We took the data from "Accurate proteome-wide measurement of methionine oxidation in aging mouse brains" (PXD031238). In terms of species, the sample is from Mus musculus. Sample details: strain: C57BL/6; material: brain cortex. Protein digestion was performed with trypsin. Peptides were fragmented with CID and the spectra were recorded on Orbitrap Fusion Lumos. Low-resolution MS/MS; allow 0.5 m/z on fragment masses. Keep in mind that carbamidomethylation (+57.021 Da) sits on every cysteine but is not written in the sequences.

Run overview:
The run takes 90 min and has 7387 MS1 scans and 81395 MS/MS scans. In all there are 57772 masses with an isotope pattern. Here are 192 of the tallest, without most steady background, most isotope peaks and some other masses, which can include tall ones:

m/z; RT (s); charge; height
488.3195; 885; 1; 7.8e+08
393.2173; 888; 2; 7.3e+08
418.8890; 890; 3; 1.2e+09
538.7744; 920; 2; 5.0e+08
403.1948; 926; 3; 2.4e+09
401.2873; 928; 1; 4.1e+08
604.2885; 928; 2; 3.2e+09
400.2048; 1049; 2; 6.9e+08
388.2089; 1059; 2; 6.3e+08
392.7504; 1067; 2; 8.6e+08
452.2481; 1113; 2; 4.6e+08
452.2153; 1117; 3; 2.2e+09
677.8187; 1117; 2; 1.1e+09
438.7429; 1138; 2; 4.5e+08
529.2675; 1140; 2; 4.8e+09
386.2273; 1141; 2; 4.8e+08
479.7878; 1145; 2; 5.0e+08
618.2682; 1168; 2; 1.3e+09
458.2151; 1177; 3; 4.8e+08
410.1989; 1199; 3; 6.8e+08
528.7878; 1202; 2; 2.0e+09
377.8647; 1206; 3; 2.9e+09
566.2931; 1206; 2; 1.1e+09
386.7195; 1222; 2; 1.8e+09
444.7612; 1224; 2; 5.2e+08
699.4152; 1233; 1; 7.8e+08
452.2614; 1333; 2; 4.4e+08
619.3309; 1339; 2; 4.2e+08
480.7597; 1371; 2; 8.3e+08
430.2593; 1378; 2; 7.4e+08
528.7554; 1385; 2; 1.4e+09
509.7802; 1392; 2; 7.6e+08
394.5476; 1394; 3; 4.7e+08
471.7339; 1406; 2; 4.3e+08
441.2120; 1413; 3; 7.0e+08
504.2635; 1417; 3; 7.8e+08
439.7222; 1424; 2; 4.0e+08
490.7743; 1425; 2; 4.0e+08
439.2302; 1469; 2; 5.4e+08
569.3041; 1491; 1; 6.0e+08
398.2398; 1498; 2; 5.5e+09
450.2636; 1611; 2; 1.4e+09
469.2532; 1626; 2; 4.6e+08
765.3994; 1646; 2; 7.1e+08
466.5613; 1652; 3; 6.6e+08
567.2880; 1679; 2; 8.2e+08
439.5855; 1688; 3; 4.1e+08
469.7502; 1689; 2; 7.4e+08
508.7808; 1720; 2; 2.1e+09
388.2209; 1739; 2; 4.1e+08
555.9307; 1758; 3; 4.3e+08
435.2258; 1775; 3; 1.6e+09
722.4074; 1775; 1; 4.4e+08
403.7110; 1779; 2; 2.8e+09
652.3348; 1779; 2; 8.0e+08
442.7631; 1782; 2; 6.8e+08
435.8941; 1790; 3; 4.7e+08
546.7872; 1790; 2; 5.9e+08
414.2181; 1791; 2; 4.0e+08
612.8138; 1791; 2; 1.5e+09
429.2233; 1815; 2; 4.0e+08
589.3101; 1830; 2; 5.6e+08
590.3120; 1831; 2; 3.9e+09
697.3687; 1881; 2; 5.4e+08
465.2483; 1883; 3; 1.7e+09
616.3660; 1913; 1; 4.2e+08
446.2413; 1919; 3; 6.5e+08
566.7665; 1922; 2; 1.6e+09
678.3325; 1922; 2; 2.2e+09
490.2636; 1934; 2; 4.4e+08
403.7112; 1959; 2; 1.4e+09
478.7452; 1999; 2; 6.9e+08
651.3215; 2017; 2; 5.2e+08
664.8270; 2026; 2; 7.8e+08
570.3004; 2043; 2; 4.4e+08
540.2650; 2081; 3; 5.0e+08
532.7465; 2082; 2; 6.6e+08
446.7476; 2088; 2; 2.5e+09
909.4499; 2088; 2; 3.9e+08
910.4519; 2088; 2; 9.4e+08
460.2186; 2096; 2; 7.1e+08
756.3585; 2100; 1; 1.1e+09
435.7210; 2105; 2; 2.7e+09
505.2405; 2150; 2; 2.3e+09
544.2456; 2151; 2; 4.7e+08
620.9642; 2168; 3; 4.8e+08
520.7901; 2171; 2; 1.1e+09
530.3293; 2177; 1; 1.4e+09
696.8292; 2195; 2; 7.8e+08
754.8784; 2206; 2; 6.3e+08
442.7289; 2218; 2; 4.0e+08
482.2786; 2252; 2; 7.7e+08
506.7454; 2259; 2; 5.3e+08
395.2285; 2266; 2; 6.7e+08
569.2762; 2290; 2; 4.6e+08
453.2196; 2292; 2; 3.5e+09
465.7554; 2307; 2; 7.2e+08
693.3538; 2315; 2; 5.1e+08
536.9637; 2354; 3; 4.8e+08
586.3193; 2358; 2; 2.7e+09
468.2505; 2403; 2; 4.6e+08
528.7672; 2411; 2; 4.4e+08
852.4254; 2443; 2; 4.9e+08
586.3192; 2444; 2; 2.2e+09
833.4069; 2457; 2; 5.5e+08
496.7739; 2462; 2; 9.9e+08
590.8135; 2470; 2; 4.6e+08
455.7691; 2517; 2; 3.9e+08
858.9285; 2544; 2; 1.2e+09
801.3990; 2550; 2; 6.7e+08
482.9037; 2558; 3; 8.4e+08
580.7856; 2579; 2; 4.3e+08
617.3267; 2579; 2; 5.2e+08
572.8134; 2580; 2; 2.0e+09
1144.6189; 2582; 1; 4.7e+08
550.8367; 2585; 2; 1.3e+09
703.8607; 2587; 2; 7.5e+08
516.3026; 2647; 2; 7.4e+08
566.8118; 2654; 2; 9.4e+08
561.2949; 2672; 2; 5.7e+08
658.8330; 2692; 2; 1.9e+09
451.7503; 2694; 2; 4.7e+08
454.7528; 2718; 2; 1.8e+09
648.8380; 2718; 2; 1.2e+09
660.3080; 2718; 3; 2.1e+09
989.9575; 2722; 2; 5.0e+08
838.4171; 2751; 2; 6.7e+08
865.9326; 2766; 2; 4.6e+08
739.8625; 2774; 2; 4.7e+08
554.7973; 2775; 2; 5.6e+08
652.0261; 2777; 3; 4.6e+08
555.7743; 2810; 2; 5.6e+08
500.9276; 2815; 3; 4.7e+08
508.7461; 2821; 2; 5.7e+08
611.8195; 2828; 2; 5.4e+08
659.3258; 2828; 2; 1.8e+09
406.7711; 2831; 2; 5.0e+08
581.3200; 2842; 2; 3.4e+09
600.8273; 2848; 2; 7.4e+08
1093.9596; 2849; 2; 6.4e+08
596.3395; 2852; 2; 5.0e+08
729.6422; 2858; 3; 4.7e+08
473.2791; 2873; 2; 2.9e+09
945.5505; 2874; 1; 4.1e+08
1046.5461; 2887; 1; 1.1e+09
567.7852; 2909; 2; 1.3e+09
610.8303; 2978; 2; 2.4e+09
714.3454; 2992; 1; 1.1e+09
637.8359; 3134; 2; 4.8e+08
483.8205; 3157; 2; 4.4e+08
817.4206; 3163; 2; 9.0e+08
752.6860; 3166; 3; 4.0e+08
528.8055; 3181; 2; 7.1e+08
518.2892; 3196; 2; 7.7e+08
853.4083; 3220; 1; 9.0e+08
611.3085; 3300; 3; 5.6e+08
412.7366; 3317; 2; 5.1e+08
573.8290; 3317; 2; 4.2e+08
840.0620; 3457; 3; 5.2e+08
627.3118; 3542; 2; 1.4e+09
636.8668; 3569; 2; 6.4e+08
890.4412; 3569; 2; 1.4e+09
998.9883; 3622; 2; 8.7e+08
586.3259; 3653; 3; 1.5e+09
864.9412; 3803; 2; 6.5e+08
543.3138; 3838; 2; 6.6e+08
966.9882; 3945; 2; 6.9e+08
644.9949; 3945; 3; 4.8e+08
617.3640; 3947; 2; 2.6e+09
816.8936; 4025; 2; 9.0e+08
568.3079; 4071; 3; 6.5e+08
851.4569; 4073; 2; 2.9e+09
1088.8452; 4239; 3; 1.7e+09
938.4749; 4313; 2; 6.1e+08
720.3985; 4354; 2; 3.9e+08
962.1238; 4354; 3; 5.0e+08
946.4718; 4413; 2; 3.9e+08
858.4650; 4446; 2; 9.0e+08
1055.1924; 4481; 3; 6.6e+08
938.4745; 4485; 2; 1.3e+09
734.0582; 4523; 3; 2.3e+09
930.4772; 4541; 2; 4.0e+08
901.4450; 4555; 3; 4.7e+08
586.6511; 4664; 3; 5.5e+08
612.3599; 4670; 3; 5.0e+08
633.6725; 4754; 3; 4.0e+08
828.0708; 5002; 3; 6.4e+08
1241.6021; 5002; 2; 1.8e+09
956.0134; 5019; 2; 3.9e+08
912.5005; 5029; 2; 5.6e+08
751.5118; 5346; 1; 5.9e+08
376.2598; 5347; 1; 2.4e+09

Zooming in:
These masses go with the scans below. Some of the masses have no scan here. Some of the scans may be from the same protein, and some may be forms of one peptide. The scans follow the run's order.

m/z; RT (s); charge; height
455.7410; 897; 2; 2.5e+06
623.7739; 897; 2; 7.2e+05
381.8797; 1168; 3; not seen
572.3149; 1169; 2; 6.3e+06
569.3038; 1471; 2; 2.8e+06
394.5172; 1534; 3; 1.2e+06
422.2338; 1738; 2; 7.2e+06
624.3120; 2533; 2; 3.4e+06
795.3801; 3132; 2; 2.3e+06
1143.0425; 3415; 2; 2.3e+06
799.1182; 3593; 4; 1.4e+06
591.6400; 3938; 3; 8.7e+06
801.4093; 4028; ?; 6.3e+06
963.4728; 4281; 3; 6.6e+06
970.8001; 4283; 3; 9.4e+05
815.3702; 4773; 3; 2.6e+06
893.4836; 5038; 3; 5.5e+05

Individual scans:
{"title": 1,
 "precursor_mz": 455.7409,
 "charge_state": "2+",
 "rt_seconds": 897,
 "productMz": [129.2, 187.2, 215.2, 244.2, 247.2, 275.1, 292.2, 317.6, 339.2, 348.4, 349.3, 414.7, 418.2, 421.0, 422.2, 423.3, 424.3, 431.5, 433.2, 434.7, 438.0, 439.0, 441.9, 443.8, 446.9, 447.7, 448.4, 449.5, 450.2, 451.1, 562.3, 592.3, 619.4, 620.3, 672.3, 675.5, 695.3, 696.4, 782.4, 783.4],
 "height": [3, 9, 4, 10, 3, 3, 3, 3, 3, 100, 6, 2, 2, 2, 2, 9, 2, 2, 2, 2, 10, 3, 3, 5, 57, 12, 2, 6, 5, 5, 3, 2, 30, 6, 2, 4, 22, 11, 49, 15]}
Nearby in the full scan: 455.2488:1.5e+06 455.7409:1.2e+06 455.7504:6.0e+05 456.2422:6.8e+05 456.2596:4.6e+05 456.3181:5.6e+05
Call: KYGGSVGSR - secure
Annotation: 446.9 = parent-18^2+ | 782.4 = y(8) | 619.4 = y(7) | 783.4 = y(8) iso1 | 244.2 = y(2)-18 or y(5)-18^2+ | 620.3 = y(7) iso1 | 275.1 = b(2)-17 | 292.2 = b(2) | 562.3 = y(6) | 418.2 = y(4) | 592.3 = b(6)

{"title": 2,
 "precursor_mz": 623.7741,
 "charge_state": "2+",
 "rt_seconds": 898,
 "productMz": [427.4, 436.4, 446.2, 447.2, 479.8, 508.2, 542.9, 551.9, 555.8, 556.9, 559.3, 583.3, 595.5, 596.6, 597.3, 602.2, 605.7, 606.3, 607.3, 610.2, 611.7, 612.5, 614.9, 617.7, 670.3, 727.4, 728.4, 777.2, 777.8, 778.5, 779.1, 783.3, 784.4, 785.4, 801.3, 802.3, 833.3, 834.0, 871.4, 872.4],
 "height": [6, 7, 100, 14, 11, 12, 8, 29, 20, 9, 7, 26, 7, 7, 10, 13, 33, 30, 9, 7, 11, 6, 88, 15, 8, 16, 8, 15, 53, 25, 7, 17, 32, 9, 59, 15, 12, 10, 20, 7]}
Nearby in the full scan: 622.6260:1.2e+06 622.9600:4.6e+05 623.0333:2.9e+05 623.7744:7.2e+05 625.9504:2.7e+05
Call: GSSGSSGGSHPSSR - secure
Annotation: 446.2 = y(4) | 614.9 = parent-18^2+ | 801.3 = b(10) | 784.4 = y(8) | 551.9 = y(12)^2+ | 583.3 = y(5) | 871.4 = y(9) | 783.3 = b(10)-18 | 727.4 = y(7) | 802.3 = b(10) iso1 | 447.2 = y(4) iso1 | 508.2 = y(11)^2+ | 479.8 = y(10)^2+ | 785.4 = y(8) iso1 | 728.4 = y(7) iso1 | 670.3 = y(6) | 595.5 = y(13)^2+ | 872.4 = y(9) iso1 | 559.3 = b(8)-18 | 436.4 = y(9)^2+

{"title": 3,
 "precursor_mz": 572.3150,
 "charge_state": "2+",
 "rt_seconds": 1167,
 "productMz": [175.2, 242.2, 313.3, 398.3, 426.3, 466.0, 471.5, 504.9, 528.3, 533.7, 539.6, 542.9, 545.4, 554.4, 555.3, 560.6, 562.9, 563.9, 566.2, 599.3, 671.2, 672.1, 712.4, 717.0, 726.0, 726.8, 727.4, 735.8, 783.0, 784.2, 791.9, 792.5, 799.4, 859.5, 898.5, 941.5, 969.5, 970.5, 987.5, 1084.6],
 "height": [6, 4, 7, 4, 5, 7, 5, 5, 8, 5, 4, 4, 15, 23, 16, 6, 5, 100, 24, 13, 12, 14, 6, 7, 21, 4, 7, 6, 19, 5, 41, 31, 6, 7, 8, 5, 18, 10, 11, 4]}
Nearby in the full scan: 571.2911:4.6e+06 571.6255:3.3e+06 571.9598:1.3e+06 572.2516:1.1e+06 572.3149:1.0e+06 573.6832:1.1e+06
Call: RQGQELSVAR - secure
Annotation: 969.5 = b(9) | 545.4 = y(5) | 599.3 = b(5) | 987.5 = y(9) | 528.3 = y(5)-17 | 898.5 = b(8) | 859.5 = y(8) | 799.4 = b(7) | 175.2 = y(1) | 712.4 = b(6) | 941.5 = a(9)

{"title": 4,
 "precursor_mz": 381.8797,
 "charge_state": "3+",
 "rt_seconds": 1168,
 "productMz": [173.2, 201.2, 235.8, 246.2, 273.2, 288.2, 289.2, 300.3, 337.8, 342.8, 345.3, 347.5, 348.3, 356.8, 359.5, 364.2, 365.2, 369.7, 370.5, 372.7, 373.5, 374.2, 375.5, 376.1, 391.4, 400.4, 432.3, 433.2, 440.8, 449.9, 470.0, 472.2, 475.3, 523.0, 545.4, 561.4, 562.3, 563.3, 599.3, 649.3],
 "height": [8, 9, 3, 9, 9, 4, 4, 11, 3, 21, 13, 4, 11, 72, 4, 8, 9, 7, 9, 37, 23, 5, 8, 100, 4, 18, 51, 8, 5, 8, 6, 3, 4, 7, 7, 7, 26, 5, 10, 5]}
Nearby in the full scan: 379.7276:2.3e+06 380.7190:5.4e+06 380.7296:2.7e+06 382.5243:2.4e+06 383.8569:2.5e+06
Call: RQGQELSVAR - secure
Annotation: 376.1 = parent-18^3+ | 356.8 = b(6)^2+ | 432.3 = y(4) | 400.4 = b(7)^2+ | 345.3 = y(3) | 300.3 = b(5)^2+ | 599.3 = b(5) | 273.2 = y(5)^2+ | 246.2 = y(2) | 173.2 = y(3)^2+ | 449.9 = b(8)^2+ | 433.2 = y(4) iso1 | 545.4 = y(5) | 337.8 = y(6)^2+

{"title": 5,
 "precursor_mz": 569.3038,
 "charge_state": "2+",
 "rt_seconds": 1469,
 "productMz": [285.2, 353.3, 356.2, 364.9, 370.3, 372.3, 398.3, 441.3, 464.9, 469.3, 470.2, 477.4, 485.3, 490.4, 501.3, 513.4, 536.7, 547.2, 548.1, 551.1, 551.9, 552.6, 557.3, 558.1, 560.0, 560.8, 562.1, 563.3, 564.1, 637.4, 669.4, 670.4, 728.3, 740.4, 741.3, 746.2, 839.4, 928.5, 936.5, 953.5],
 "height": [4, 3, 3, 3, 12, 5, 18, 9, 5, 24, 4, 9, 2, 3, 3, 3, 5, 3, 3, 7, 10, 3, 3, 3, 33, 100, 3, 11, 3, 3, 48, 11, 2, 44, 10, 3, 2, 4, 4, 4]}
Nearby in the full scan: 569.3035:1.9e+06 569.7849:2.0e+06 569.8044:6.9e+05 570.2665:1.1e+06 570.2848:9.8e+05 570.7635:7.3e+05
Call: LAGGVAPAGPDGR - favoured
Annotation: 560.8 = parent-18^2+ | 669.4 = y(7) | 740.4 = y(8) | 469.3 = b(6) | 398.3 = b(5) | 370.3 = a(5) | 670.4 = y(7) iso1 | 741.3 = y(8) iso1 | 441.3 = a(6) | 477.4 = y(11)^2+ | 470.2 = b(6) iso1 | 953.5 = y(11) | 936.5 = y(11)-17 | 501.3 = y(5) | 637.4 = b(8) | 839.4 = y(9)

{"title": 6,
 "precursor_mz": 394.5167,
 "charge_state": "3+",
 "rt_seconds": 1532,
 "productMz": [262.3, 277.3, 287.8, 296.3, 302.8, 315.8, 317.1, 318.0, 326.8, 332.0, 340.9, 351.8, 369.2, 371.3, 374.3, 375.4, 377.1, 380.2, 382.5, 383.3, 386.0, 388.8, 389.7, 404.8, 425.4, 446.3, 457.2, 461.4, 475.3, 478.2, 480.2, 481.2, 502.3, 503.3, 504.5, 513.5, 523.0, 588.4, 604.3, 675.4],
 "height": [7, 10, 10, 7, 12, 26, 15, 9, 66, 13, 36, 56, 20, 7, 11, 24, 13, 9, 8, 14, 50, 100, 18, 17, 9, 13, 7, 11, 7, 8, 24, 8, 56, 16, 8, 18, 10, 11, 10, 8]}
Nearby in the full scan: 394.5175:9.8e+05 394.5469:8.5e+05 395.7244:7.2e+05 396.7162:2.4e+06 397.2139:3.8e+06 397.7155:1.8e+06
Call: QLEM(ox)SAEAER isolated at M+2 - uncertain
Annotation: 375.4 = y(3) | 332.0 = y(6)^2+ | 371.3 = b(3)

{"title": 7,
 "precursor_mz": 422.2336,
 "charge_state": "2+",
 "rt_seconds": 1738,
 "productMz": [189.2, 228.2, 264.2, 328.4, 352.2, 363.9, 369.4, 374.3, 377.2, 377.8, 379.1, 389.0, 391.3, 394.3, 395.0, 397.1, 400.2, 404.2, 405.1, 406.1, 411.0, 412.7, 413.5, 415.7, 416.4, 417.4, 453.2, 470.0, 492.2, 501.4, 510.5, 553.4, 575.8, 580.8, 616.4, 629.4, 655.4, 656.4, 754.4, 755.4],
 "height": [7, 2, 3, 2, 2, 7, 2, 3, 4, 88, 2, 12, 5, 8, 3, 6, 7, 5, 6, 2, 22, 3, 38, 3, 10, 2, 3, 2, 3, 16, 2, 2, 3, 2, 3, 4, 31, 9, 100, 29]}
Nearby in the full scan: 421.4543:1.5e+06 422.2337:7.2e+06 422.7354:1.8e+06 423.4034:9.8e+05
Call: KVYTYVA - secure
Annotation: 754.4 = b(6) | 377.8 = b(6)^2+ | 413.5 = parent-18^2+ | 655.4 = b(5) | 755.4 = b(6) iso1 | 656.4 = b(5) iso1 | 189.2 = y(2) | 391.3 = b(3) | 616.4 = y(5) | 453.2 = y(4) | 492.2 = b(4) | 374.3 = b(3)-17 | 352.2 = y(3) | 228.2 = b(2)

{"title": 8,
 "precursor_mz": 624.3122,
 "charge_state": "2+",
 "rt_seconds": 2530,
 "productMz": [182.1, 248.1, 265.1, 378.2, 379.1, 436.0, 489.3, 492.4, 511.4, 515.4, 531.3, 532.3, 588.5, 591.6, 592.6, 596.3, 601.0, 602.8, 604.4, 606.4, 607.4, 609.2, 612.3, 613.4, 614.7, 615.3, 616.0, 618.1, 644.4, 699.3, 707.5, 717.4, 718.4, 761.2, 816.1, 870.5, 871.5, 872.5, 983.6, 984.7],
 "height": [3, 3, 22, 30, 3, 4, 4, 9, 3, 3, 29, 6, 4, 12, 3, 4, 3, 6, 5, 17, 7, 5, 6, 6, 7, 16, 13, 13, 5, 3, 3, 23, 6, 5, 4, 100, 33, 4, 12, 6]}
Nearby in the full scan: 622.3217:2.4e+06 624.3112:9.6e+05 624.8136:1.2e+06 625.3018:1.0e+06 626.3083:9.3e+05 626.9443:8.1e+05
Call: DM(ox)LPELPSATR isolated at M+2 - outside chance
Annotation: 870.5 = y(8) | 871.5 = y(8) iso1 | 378.2 = y(7)-18^2+ | 531.3 = y(5) | 983.6 = y(9) | 492.4 = y(9)^2+ | 984.7 = y(9) iso1 | 532.3 = y(5) iso1 | 644.4 = y(6) | 436.0 = y(8)^2+

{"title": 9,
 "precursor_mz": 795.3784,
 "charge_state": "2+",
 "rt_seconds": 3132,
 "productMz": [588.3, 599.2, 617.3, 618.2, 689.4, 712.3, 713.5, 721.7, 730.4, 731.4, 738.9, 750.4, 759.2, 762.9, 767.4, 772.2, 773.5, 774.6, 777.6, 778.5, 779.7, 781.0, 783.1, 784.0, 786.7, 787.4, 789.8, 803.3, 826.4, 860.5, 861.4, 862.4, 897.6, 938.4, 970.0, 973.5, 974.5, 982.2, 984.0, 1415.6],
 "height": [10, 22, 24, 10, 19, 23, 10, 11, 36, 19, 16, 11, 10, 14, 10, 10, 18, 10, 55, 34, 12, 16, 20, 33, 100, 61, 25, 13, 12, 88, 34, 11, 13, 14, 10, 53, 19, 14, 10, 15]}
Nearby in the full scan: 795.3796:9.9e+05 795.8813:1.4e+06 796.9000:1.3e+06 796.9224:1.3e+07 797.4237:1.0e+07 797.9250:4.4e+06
Call: SWDEVIGNTDNAIR - probable
Annotation: 786.7 = parent-18^2+ | 860.5 = y(8) | 787.4 = b(7) | 973.5 = y(9) | 730.4 = b(6) | 861.4 = y(8) iso1 | 617.3 = b(5) | 712.3 = b(6)-18 | 599.2 = b(5)-18 | 689.4 = y(6) | 731.4 = b(6) iso1 | 974.5 = y(9) iso1 | 1415.6 = b(13) | 803.3 = y(7) | 588.3 = y(5) | 618.2 = b(5) iso1

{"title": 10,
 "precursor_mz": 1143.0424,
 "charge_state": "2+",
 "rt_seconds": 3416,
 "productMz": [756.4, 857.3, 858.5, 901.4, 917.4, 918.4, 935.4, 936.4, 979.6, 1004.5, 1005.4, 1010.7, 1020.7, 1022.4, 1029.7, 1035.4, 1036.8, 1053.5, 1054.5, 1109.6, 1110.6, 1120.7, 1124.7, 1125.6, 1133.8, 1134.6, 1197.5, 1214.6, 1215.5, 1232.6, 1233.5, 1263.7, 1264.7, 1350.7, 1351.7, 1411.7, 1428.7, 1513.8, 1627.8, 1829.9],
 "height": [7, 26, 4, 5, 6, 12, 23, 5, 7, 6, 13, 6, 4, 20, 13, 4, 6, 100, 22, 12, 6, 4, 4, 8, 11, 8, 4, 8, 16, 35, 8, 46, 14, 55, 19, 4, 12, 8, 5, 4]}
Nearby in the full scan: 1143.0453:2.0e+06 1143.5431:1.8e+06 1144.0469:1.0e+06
Call: NILDSDNYSPIPVTSEETYK - probable
Annotation: 1053.5 = y(9) | 1350.7 = y(12) | 1263.7 = y(11) | 1232.6 = b(11) | 857.3 = y(7) | 935.4 = b(8) | 1054.5 = y(9) iso1 | 1022.4 = b(9) | 1351.7 = y(12) iso1 | 1215.5 = b(11)-17 | 1264.7 = y(11) iso1 | 1029.7 = y(18)^2+ | 1005.4 = b(9)-17 | 918.4 = b(8)-17 | 1428.7 = b(13) | 1133.8 = parent-18^2+ | 1233.5 = b(11) iso1 | 1513.8 = y(13) | 1214.6 = b(11)-18 | 756.4 = y(6) | 1004.5 = b(9)-18 | 917.4 = b(8)-18 | 936.4 = b(8) iso1 | 1627.8 = y(14) | 1411.7 = b(13)-17 | 858.5 = y(7) iso1 | 1035.4 = y(9)-18 | 1829.9 = y(16)

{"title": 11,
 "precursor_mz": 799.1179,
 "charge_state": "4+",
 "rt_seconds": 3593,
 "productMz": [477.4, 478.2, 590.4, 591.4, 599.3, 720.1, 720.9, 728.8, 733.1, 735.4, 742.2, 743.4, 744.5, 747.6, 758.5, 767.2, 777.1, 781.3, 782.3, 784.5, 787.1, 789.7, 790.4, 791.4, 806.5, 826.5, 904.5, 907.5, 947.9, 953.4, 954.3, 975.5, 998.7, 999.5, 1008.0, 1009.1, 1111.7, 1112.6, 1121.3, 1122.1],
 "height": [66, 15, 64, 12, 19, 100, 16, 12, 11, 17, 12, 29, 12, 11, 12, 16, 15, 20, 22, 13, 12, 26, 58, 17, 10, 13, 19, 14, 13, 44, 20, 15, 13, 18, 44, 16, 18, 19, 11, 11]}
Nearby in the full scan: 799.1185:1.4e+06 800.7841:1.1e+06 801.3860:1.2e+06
Call: FVPSQDTEAGSDM(ox)GPGGSFEPEPLGSPLDVR isolated at M+2 - uncertain or FVPSQDTEAGSDMGP(ox)GGSFEPEPLGSPLDVR isolated at M+2 - outside chance
Annotation (first sequence): 720.1 = b(14)^2+ | 477.4 = y(9)^2+ | 590.4 = y(11)^2+ | 953.4 = y(9) | 743.4 = y(7) | 954.3 = y(9) iso1 | 599.3 = y(5) | 904.5 = b(8) | 975.5 = b(9) | 744.5 = y(7) iso1

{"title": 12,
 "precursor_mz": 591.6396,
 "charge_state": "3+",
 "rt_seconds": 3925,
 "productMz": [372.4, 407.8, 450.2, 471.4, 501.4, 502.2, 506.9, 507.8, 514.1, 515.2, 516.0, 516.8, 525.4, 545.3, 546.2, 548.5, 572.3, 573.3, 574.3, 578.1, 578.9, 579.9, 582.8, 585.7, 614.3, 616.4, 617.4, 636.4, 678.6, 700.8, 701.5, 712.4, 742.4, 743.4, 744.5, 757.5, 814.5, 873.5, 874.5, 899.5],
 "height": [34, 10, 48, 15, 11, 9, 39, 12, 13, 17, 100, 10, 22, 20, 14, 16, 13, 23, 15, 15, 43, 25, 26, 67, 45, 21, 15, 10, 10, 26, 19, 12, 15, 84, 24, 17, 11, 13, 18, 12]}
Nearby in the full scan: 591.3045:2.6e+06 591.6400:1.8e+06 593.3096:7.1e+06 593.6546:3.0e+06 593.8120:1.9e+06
Call: EKDLQLSSGAEEPITR - probable
Annotation: 585.7 = parent-18^3+ | 614.3 = b(5) | 700.8 = y(13)^2+ | 814.5 = b(7) | 407.8 = b(7)^2+

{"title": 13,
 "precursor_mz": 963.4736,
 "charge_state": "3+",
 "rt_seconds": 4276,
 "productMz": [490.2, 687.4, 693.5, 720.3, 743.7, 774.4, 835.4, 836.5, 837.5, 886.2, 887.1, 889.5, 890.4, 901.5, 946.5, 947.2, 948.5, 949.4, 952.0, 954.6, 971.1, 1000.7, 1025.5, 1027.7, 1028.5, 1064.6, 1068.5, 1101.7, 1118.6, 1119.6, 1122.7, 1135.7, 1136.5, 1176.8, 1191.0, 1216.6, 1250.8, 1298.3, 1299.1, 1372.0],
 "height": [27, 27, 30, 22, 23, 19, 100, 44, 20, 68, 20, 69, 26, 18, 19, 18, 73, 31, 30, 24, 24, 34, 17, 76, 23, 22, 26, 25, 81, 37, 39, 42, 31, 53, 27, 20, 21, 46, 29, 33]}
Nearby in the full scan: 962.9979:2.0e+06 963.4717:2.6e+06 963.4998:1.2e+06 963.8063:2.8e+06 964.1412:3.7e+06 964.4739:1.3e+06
Call: TQLASWSDPTEETGPVAGILDTETLEK - probable
Annotation: 835.4 = y(7) | 1118.6 = y(10) | 1027.7 = b(20)^2+ | 948.5 = y(8) | 889.5 = b(8) | 886.2 = b(17)^2+ | 1298.3 = b(25)-18^2+ | 836.5 = y(7) iso1 | 1135.7 = b(22)^2+ | 1119.6 = y(10) iso1 | 1000.7 = y(19)^2+ | 1372.0 = b(26)^2+ | 949.4 = y(8) iso1 | 952.0 = y(18)^2+ | 693.5 = y(13)^2+ | 490.2 = y(4) | 1191.0 = b(23)-18^2+ | 687.4 = b(6) | 890.4 = b(8) iso1 | 1101.7 = y(21)^2+ | 971.1 = b(19)^2+ | 720.3 = y(6) | 1250.8 = b(24)^2+ | 1216.6 = b(11) | 774.4 = b(7) | 901.5 = y(17)^2+

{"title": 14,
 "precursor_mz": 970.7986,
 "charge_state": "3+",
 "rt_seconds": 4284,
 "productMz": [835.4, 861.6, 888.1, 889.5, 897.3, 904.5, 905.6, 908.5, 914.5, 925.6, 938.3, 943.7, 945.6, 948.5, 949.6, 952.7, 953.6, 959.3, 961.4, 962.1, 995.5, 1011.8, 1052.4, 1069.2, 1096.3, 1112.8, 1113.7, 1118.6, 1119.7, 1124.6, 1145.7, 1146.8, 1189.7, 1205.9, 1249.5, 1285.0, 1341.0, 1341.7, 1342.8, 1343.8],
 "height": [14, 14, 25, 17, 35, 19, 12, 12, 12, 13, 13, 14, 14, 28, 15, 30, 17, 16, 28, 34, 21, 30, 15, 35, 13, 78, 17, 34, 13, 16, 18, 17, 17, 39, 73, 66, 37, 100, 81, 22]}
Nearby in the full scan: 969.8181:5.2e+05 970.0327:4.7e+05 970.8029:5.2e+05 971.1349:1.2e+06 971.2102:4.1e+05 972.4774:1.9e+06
Call: TQLASWSDPTEETGPVAGILDTETLEK, carrying a sodium ion in place of a proton (+21.982 Da) at an undetermined site - uncertain
Annotation: 1112.8 = y(21)^2+ | 1249.5 = y(23)^2+ | 1285.0 = y(24)^2+ | 1205.9 = y(22)^2+ | 1341.0 = y(25)^2+ | 897.3 = b(17)^2+ | 1069.2 = y(20)^2+ | 1118.6 = y(10) | 1011.8 = y(19)^2+ | 948.5 = y(8) | 888.1 = b(17)-18^2+ | 889.5 = b(8) | 1189.7 = y(11) | 949.6 = y(8) iso1 | 835.4 = y(7) | 861.6 = b(16)^2+ | 1119.7 = y(10) iso1 | 1096.3 = b(21)^2+ | 925.6 = b(18)^2+

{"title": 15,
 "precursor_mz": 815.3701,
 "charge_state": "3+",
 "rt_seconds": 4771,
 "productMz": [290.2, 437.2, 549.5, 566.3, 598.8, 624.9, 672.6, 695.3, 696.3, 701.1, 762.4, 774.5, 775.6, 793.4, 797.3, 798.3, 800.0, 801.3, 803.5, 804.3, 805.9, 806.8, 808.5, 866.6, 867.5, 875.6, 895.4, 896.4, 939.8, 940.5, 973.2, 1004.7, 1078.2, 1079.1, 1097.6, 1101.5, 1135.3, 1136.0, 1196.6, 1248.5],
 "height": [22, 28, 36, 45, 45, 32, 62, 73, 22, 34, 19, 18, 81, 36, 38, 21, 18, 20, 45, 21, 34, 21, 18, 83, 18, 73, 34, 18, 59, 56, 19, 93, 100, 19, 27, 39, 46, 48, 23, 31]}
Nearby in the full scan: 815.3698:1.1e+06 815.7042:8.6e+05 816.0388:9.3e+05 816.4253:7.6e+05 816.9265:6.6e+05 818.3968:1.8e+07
Call: HLSPEEFQEVFGM(ox)SIEEFDR isolated at M+2 - secure
Annotation: 1004.7 = y(16)^2+ | 695.3 = y(5) | 875.6 = y(14)^2+ | 672.6 = b(11)^2+ | 939.8 = y(15)^2+ | 598.8 = b(10)^2+ | 566.3 = y(4) | 549.5 = b(9)^2+ | 895.4 = y(7) | 701.1 = b(12)^2+ | 437.2 = y(3) | 1097.6 = b(9) | 1196.6 = b(10) | 696.3 = y(5) iso1 | 290.2 = y(2) | 808.5 = y(6) | 774.5 = b(13)^2+ | 896.4 = y(7) iso1

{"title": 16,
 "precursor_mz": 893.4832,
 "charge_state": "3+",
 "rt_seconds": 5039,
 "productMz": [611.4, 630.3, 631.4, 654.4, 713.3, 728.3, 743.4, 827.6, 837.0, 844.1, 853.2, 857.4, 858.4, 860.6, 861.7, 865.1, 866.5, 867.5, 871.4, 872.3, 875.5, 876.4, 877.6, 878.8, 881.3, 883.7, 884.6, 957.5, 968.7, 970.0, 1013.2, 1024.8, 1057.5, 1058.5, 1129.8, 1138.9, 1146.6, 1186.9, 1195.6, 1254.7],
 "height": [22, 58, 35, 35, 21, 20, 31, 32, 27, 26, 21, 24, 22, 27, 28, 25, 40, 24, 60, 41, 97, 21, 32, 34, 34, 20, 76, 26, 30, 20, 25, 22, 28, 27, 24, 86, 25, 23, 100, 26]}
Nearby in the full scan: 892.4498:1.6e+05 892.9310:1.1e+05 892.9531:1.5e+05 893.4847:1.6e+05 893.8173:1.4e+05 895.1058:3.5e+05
Call: QQNLAVSESPVTPSALAELLNLLDR - probable
Annotation: 1195.6 = b(23)^2+ | 1138.9 = b(22)^2+ | 630.3 = y(5) | 654.4 = b(6) | 743.4 = y(6) | 968.7 = b(19)^2+ | 861.7 = y(16)^2+ | 1254.7 = b(12) | 957.5 = b(9) | 1013.2 = y(19)^2+ | 1129.8 = b(22)-18^2+ | 713.3 = y(13)^2+

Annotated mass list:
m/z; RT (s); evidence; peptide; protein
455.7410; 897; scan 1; KYGGSVGSR; Ubxn1
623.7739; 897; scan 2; GSSGSSGGSHPSSR; Abi2
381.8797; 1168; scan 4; RQGQELSVAR; Ubxn1
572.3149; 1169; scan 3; RQGQELSVAR; Ubxn1
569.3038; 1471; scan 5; LAGGVAPAGPDGR (uncertain); Kbtbd11, if the peptide is right
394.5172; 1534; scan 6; QLEM(ox)SAEAER isolated at M+2 (only a guess); Plec, if the peptide is right
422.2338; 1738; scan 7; KVYTYVA; Cul3
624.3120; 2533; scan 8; DM(ox)LPELPSATR isolated at M+2 (only a guess); Gatb, if the peptide is right
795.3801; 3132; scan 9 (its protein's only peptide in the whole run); SWDEVIGNTDNAIR; Wdr17 (rests on one peptide)
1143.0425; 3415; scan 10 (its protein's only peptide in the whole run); NILDSDNYSPIPVTSEETYK; Exoc6b (rests on one peptide)
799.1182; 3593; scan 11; FVPSQDTEAGSDM(ox)GPGGSFEPEPLGSPLDVR isolated at M+2 (uncertain); Kbtbd11, if the peptide is right
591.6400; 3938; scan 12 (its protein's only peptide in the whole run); EKDLQLSSGAEEPITR; Pirb (rests on one peptide)
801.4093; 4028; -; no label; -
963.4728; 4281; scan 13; TQLASWSDPTEETGPVAGILDTETLEK; Plec
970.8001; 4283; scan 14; TQLASWSDPTEETGPVAGILDTETLEK with a sodium ion in place of a proton (+21.982 Da); the site is not settled (only a guess); Plec, if the peptide is right
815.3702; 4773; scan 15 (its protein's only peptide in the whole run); HLSPEEFQEVFGM(ox)SIEEFDR isolated at M+2; Ablim2 (rests on one peptide)
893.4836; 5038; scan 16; QQNLAVSESPVTPSALAELLNLLDR; Gatb

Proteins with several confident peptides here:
- Scans 1, 3 and 4: 2 peptides of UBX domain-containing protein 1 (Ubxn1, Q922Y1). These scans cover residues 126-135 and 178-186 of its 297 residues.